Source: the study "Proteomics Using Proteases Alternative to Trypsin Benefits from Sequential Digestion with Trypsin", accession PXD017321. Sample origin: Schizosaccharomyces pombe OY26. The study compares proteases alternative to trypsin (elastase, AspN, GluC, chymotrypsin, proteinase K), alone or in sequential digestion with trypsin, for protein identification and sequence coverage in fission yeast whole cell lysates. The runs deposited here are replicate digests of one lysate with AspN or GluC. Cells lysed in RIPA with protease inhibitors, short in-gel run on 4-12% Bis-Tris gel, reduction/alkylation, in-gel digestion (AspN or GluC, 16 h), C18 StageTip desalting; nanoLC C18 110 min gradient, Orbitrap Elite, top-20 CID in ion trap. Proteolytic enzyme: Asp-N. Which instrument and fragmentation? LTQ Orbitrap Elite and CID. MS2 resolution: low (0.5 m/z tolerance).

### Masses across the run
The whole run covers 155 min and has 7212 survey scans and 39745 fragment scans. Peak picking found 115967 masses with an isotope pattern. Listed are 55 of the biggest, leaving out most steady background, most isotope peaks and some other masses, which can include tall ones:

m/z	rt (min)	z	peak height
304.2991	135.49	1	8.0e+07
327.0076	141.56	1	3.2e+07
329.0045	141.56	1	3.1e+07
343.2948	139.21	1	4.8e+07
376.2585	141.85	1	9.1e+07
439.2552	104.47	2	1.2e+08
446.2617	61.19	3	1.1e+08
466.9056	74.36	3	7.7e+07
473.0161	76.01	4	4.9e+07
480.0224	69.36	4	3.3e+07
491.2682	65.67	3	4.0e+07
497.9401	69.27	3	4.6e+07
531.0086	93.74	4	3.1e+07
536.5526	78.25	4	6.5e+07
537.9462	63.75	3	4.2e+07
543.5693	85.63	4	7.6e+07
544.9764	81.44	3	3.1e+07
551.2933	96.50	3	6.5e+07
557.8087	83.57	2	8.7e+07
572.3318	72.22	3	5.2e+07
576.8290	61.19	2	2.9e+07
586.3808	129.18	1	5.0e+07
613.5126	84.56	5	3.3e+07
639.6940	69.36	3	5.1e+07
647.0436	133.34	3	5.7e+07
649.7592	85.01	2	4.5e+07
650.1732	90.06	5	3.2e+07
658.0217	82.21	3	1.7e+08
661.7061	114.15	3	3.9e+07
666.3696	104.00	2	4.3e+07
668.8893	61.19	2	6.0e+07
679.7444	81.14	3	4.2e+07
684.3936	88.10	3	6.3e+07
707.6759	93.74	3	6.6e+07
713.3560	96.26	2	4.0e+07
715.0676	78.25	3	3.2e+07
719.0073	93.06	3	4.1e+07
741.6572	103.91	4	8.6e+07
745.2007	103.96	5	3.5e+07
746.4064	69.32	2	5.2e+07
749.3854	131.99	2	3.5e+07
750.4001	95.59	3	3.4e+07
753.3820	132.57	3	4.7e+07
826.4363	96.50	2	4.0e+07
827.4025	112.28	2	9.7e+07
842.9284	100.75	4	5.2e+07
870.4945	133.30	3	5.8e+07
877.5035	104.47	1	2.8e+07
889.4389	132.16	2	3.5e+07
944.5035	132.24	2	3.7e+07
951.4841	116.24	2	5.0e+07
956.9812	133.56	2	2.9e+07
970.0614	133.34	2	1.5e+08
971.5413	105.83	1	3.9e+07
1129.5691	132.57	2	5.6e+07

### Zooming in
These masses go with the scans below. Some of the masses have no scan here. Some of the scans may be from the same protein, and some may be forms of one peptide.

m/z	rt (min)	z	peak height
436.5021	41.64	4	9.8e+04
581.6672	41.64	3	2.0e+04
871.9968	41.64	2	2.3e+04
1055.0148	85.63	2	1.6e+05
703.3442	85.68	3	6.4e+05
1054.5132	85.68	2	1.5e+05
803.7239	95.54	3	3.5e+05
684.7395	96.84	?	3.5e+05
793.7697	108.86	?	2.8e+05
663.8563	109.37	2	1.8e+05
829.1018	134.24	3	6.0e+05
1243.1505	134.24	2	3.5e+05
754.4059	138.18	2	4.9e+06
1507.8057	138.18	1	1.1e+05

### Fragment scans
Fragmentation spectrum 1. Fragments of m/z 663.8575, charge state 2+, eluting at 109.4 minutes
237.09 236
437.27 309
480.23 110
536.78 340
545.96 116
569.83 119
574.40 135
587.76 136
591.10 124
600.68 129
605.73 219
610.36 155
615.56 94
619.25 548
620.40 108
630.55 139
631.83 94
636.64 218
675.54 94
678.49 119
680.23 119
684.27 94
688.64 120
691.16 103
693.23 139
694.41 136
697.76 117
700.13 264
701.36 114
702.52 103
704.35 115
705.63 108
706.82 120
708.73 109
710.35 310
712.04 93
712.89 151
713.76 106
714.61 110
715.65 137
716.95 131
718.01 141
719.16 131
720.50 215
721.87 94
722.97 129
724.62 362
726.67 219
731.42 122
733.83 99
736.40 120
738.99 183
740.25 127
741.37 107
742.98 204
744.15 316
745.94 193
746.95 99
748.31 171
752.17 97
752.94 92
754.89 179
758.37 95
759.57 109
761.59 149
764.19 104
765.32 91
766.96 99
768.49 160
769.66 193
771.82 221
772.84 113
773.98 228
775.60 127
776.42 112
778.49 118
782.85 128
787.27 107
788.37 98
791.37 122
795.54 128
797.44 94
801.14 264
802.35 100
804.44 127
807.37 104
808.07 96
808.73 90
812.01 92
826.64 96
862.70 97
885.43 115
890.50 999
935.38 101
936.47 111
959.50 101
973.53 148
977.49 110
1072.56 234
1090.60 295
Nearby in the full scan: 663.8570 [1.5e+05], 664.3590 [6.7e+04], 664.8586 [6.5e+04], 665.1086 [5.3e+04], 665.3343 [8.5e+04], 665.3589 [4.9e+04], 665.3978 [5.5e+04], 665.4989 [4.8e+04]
Top candidate: DAPVHSIAVSLFA
ID confidence: 90%
Ions assigned:
237.09	y2
437.27	y4
619.25	b12^2
720.50	y7
791.37	b8
890.50	b9
959.50	b10-H2O
977.49	b10
1072.56	b11-H2O
1090.60	b11

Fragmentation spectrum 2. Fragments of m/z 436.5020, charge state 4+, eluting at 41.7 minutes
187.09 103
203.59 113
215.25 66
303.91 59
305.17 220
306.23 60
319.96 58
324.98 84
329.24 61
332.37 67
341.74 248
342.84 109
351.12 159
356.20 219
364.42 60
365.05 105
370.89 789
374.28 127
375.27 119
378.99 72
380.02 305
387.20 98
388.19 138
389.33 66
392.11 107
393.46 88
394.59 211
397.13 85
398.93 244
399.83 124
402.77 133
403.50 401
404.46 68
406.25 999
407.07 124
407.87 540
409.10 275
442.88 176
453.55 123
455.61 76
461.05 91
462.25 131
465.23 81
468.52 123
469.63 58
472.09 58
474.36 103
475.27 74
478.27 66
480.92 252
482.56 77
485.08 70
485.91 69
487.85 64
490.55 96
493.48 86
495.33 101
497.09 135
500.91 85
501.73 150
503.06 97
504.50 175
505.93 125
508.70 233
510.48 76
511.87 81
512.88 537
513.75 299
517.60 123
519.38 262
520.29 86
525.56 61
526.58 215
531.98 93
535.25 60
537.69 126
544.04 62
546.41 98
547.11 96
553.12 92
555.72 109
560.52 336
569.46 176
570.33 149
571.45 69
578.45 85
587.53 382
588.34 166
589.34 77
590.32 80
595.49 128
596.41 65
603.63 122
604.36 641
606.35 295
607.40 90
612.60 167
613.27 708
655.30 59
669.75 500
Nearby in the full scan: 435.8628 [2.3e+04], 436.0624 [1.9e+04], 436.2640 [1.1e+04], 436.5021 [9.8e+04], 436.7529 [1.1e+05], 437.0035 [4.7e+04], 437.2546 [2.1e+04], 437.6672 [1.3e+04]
Top candidate: DVRAKPRNISSLTGTK
ID confidence: 99%
Ions assigned:
187.09	a2
215.25	b2
305.17	y3
380.02	b10^3
388.19	y4-H2O
406.25	y4
407.07	y4 M+1
519.38	y5
520.29	y5 M+1
560.52	b10-H2O^2
569.46	b10^2
587.53	y11^2
606.35	y6
607.40	y6 M+1
613.27	b11^2
669.75	b12^2

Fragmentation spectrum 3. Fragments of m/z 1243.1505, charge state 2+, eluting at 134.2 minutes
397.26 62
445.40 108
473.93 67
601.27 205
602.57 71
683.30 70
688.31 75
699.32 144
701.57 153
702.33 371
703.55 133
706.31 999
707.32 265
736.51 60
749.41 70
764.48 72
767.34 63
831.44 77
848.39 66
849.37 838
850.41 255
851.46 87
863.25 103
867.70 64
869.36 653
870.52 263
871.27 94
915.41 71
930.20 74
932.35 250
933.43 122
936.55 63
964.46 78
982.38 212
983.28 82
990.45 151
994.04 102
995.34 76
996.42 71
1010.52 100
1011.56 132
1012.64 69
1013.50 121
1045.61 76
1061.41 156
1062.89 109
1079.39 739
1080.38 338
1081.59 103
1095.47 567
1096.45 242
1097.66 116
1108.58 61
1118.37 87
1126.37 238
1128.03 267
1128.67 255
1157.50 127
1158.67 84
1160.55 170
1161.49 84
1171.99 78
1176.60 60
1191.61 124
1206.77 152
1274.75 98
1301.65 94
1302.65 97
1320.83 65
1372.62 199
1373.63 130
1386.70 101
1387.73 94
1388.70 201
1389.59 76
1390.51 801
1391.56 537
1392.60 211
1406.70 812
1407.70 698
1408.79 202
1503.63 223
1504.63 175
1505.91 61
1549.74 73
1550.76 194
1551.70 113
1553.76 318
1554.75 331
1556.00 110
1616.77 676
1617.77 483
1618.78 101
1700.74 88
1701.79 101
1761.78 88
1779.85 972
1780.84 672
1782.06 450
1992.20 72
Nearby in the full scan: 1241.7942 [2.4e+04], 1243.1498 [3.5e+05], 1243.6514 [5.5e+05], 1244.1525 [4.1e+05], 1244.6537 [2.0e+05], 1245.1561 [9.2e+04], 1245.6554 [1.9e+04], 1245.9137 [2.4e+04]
Top candidate: DDPKSELFFPTILLYPLVYQS
ID confidence: 99%
Ions assigned:
397.26	y3
688.31	y6-H2O
706.31	y6
707.32	y6 M+1
767.34	b7-H2O
869.36	y7
870.52	y7 M+1
915.41	b8-NH3
932.35	b8
933.43	b8 M+1
964.46	y8-H2O
982.38	y8
983.28	y8 M+1
1061.41	b9-H2O
1079.39	b9
1080.38	b9 M+1
1095.47	y9
1096.45	y9 M+1
1128.03	y19^2
1191.61	y10-NH3
1372.62	b12-H2O
1388.70	y12-H2O
1390.51	b12
1391.56	b12 M+1
1406.70	y12
1407.70	y12 M+1
1503.63	b13
1504.63	b13 M+1
1553.76	y13
1554.75	y13 M+1
1616.77	b14
1617.77	b14 M+1
1700.74	y14
1701.79	y14 M+1
1761.78	b15-H2O
1779.85	b15
1780.84	b15 M+1

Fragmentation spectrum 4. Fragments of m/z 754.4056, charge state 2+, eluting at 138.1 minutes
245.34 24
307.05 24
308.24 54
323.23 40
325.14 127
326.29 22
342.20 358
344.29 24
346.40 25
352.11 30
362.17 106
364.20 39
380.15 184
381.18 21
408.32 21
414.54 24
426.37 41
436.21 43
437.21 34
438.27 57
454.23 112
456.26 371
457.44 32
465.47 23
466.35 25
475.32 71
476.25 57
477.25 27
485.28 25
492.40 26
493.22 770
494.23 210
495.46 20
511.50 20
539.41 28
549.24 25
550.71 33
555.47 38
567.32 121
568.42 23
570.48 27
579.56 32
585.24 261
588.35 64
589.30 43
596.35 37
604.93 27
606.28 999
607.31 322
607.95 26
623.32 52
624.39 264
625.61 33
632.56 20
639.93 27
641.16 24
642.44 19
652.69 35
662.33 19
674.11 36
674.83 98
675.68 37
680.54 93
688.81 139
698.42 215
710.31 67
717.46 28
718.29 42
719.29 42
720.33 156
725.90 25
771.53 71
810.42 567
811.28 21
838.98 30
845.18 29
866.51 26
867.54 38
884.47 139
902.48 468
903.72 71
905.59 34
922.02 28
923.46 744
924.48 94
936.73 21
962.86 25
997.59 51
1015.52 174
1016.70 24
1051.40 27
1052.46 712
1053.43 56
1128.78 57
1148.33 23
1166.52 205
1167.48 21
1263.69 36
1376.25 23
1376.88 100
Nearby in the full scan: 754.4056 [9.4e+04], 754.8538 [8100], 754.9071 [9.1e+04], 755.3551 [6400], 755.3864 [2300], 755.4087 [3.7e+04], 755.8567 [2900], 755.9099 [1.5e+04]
Top candidate: [Acetyl]-SSYILFGLENPLL
ID confidence: 98%
Ions assigned:
325.14	y3-NH3
342.20	y3
352.11	a3
362.17	b3-H2O
380.15	b3
381.18	b3 M+1
438.27	y4-H2O
456.26	y4
457.44	y4 M+1
493.22	b4
494.23	b4 M+1
567.32	y5-H2O
568.42	y5-H2O M+1
585.24	y5
588.35	b5-H2O
606.28	b5
607.31	b5 M+1
698.42	y6
810.42	b7
811.28	b7 M+1
884.47	y8-H2O
902.48	y8
923.46	b8
924.48	b8 M+1
997.59	y9-H2O
1015.52	y9
1016.70	y9 M+1
1052.46	b9
1053.43	b9 M+1
1166.52	b10
1167.48	b10 M+1
1263.69	b11
1376.88	b12

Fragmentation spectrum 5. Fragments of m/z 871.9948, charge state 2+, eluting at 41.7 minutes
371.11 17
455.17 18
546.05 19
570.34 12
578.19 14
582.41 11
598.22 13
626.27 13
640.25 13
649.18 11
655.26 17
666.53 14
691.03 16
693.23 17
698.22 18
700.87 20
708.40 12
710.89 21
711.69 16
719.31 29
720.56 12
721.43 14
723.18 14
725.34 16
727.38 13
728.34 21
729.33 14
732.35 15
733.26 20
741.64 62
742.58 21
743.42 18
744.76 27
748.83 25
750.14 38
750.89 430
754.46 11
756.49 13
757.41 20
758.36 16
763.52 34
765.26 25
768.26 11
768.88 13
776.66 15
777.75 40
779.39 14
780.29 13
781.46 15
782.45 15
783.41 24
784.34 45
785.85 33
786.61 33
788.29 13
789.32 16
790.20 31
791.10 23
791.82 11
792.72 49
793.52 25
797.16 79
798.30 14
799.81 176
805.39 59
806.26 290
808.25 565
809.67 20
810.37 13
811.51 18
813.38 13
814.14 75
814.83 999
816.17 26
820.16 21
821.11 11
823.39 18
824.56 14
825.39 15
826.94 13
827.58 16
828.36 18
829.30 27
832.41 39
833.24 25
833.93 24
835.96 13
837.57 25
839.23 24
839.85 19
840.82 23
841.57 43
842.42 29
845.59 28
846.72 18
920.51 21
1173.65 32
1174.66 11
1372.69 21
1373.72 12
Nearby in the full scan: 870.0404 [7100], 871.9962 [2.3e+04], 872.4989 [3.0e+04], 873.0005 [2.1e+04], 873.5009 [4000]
Top candidate: DVRAKPRNISSLTGTK
ID confidence: 90%
Ions assigned:
805.39	b7-H2O
806.26	y8 or b7-NH3
814.83	y15^2
1173.65	y11
1174.66	y11 M+1
1372.69	y13
1373.72	y13 M+1

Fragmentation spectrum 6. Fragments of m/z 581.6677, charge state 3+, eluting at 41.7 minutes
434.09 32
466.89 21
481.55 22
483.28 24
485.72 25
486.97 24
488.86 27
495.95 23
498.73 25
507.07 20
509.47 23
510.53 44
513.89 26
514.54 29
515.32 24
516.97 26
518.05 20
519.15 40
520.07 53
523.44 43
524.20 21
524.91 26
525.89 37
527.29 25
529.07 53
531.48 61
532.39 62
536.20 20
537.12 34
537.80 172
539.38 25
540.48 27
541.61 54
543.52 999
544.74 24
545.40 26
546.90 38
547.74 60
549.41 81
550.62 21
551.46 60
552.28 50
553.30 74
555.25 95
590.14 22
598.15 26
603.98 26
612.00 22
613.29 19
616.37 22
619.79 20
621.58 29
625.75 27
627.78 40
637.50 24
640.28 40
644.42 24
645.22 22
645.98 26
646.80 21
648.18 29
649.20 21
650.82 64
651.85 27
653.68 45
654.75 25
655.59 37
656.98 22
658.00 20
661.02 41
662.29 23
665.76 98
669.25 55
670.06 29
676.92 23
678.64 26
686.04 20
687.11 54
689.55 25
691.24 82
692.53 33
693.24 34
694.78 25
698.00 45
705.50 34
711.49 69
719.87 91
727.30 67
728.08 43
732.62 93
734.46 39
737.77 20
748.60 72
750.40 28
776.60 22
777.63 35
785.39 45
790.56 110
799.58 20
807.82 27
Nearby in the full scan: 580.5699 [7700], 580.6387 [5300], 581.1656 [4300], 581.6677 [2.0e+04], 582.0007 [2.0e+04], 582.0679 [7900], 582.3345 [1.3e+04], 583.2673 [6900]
Top candidate: DVRAKPRNISSLTGTK
ID confidence: 90%
Ions assigned:
543.52	y15^3
719.87	b13^2

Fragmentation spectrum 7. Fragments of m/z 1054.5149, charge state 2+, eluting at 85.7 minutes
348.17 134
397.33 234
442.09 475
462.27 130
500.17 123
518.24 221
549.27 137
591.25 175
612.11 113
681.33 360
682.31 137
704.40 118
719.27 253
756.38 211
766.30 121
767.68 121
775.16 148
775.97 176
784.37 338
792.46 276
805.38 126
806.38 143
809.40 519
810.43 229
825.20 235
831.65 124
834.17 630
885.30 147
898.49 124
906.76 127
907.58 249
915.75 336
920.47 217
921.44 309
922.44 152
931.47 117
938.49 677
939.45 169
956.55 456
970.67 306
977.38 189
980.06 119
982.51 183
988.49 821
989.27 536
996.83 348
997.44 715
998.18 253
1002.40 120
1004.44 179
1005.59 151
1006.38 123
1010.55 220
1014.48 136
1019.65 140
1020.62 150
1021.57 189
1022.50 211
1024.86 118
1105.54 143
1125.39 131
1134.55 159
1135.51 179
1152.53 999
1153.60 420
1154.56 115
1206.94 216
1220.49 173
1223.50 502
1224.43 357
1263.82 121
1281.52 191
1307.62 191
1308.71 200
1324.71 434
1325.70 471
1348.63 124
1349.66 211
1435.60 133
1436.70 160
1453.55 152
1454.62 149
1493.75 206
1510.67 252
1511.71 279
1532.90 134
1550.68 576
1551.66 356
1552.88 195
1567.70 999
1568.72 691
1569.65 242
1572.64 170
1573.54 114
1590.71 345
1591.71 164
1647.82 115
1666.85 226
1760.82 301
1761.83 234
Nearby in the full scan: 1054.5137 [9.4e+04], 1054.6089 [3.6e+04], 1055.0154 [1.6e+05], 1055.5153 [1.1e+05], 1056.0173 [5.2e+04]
Top candidate: DYYVGGETATLEKYGLKSN
ID confidence: 99%
Ions assigned:
348.17	y3
442.09	b3
500.17	y5-H2O
518.24	y5
681.33	y6
682.31	y6 M+1
756.38	a7 or y14^2
766.30	b7-H2O
784.37	b7
792.46	y7-NH3
809.40	y7
810.43	y7 M+1
834.17	y16^2
885.30	b8
915.75	y17^2
920.47	y8-H2O
938.49	y8
939.45	y8 M+1
956.55	b9
997.44	y18^2
1134.55	y10-H2O
1152.53	y10
1153.60	y10 M+1
1223.50	y11
1224.43	y11 M+1
1281.52	b12-H2O
1307.62	y12-NH3
1324.71	y12
1436.70	y13-NH3
1453.55	y13
1454.62	y13 M+1
1493.75	y14-NH3
1510.67	y14
1511.71	y14 M+1
1567.70	y15
1568.72	y15 M+1
1572.64	b14-H2O
1573.54	b14-H2O M+1
1590.71	b14
1591.71	b14 M+1
1647.82	b15
1666.85	y16
1760.82	b16
1761.83	b16 M+1

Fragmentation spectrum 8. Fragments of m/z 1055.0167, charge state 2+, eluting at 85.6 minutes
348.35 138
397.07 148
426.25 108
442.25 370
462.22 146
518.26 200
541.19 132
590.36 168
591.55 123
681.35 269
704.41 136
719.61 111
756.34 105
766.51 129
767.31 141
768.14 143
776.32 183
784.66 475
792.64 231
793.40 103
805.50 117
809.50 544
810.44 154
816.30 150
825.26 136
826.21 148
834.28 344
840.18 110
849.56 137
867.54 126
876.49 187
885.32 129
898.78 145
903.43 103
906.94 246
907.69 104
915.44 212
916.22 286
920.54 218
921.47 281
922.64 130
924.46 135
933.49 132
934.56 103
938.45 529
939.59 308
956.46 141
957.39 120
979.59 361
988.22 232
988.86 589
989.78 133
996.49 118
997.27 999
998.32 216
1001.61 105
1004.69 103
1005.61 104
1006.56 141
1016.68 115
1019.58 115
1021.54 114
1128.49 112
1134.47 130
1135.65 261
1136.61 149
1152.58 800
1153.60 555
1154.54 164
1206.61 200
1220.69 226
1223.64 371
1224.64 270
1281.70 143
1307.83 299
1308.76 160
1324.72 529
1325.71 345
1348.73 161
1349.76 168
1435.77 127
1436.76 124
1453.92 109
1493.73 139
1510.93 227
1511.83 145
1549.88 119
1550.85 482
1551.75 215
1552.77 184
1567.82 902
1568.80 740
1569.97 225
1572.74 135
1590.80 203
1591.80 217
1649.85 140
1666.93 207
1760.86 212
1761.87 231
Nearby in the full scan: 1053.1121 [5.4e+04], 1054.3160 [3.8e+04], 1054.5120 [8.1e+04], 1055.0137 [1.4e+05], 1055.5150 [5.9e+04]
Top candidate: DYYVGGETATLEKYGLKSN isolated at M+1
ID confidence: 99%
Ions assigned:
442.25	b3
518.26	y5
541.19	b4
681.35	y6
756.34	a7
784.66	y15^2
809.50	y7
810.44	y7 M+1
834.28	y16^2
885.32	b8
915.44	y17^2
921.47	y8-NH3
922.64	y8-NH3 M+1
938.45	y8
939.59	y8 M+1
956.46	b9
997.27	y18^2
1135.65	y10-NH3
1136.61	y10-NH3 M+1
1152.58	y10
1153.60	y10 M+1
1206.61	y11-NH3
1223.64	y11
1224.64	y11 M+1
1324.72	y12
1325.71	y12 M+1
1435.77	y13-H2O
1493.73	y14-NH3
1510.93	y14
1511.83	y14 M+1
1567.82	y15
1568.80	y15 M+1
1572.74	b14-H2O
1590.80	b14
1591.80	b14 M+1
1649.85	y16-NH3
1666.93	y16
1760.86	b16
1761.87	b16 M+1

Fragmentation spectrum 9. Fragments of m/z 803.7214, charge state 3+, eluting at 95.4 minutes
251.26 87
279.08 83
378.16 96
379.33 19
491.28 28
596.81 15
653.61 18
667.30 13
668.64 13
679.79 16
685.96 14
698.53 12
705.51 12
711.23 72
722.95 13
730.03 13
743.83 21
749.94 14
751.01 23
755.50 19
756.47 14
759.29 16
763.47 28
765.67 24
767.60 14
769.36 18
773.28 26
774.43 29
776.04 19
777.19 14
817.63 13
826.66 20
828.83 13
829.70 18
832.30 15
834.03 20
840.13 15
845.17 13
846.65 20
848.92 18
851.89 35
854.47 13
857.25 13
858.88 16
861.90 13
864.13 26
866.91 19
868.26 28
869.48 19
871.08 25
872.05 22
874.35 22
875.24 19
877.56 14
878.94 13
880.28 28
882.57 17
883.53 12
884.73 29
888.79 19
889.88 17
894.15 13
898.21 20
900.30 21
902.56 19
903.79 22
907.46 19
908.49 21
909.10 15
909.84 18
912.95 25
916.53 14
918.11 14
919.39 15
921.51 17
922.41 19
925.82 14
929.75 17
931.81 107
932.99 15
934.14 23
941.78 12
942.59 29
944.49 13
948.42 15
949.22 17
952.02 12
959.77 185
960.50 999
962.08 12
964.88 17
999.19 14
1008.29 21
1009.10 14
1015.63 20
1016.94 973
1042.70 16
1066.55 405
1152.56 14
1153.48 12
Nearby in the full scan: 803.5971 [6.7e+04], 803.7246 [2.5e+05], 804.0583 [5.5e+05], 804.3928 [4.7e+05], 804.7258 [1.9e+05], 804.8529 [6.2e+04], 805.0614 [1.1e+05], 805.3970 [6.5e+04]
Top candidate: DYVIGNEAEILSYGENHGIKST
ID confidence: 90%
Ions assigned:
251.26	a2
279.08	b2
378.16	b3
379.33	b3 M+1
491.28	b4
711.23	y20^3
773.28	b7-H2O
874.35	y16^2
931.81	y17^2
942.59	y9
959.77	y18^2
1016.94	y19^2

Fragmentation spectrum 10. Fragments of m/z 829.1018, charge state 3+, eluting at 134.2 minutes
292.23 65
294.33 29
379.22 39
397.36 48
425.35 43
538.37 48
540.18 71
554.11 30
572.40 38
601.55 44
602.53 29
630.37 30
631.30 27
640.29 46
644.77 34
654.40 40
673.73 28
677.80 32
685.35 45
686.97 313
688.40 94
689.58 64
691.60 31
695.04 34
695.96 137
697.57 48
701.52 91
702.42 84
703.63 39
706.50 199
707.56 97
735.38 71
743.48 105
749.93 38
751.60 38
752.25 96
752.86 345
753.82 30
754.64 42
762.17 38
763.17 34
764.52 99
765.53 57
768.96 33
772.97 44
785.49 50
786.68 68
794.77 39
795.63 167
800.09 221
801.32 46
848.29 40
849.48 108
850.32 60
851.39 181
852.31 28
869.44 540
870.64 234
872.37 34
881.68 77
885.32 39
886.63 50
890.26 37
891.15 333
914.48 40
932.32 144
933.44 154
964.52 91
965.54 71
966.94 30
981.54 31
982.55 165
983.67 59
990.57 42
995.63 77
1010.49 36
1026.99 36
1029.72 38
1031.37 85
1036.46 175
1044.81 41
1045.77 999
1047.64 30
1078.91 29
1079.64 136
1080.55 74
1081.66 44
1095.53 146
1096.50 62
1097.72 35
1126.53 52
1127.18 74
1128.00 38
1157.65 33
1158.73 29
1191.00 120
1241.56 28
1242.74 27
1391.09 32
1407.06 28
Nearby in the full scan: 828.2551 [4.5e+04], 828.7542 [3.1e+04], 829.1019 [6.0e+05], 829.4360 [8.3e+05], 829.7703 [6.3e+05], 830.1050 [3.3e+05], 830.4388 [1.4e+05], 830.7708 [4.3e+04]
Same neutral mass as scan 3, at another charge and at about the same time. Recurring here: that scan's b8, y6, y7, y8 and y9.
Top candidate: DDPKSELFFPTILLYPLVYQS
ID confidence: 99%
Ions assigned:
379.22	y3-H2O
686.97	b12-H2O^2
688.40	y6-H2O
695.96	b12^2
706.50	y6
707.56	y6 M+1
743.48	b13-H2O^2
752.86	b13^2
785.49	b7
800.09	b14-H2O^2
851.39	y7-H2O
852.31	y7-H2O M+1
869.44	y7
914.48	b8-H2O
932.32	b8
964.52	y8-H2O
982.55	y8
983.67	y8 M+1
995.63	b17^2
1036.46	b18-H2O^2 or b18-NH3^2
1079.64	y18^2 or b9
1095.53	y9
1096.50	y9 M+1
1191.00	b20^2

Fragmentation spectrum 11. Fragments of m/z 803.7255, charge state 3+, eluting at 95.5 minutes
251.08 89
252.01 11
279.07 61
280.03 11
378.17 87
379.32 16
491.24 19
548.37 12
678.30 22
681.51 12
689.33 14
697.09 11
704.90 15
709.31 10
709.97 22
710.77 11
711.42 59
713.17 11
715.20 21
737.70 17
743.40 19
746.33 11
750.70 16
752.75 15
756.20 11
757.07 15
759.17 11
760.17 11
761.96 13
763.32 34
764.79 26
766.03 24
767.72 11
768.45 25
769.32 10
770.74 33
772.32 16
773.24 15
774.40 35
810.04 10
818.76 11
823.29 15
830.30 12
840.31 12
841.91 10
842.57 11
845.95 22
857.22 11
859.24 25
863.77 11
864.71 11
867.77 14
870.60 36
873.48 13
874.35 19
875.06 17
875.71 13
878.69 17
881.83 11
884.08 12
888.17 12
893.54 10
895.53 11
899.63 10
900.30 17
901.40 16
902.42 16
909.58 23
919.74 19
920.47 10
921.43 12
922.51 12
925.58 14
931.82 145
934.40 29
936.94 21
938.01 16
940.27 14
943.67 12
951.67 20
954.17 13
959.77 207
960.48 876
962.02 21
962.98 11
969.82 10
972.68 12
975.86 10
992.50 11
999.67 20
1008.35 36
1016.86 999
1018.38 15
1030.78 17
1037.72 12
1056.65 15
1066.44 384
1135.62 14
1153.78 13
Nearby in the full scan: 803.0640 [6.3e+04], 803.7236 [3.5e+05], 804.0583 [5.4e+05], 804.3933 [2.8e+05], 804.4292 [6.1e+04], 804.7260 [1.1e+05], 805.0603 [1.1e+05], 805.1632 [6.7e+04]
The same precursor as scan 9 and at about the same time. The peaks in common include that scan's b2, b3, y17^2, y18^2 and y19^2.
Top candidate: DYVIGNEAEILSYGENHGIKST
ID confidence: 90%
Ions assigned:
251.08	a2
279.07	b2
378.17	b3
379.32	b3 M+1
678.30	y19^3
709.97	y13^2
931.82	y17^2
959.77	y18^2
1016.86	y19^2
1066.44	y20^2

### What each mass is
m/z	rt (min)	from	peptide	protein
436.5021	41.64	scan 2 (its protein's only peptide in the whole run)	DVRAKPRNISSLTGTK	phb2 (rests on one peptide)
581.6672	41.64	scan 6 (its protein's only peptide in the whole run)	DVRAKPRNISSLTGTK	phb2 (rests on one peptide)
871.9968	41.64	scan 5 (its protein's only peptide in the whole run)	DVRAKPRNISSLTGTK	phb2 (rests on one peptide)
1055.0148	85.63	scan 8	DYYVGGETATLEKYGLKSN isolated at M+1	ado1
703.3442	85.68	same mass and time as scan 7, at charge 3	DYYVGGETATLEKYGLKSN	ado1
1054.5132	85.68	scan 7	DYYVGGETATLEKYGLKSN	ado1
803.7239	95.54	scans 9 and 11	DYVIGNEAEILSYGENHGIKST	ado1
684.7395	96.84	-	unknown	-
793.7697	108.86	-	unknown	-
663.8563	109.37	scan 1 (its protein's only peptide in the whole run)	DAPVHSIAVSLFA	omh1 (rests on one peptide)
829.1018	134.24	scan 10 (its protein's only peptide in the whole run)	DDPKSELFFPTILLYPLVYQS	cns1 (rests on one peptide)
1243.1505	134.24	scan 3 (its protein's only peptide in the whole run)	DDPKSELFFPTILLYPLVYQS	cns1 (rests on one peptide)
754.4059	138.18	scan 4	[Acetyl]-SSYILFGLENPLL	ado1
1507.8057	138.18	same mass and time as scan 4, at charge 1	[Acetyl]-SSYILFGLENPLL	ado1

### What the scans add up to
- Scans 4, 7, 8, 9 and 11: 3 peptides of Adenosine kinase (ado1, P78825). These scans cover residues 2-33 and 210-231 of its 340 residues.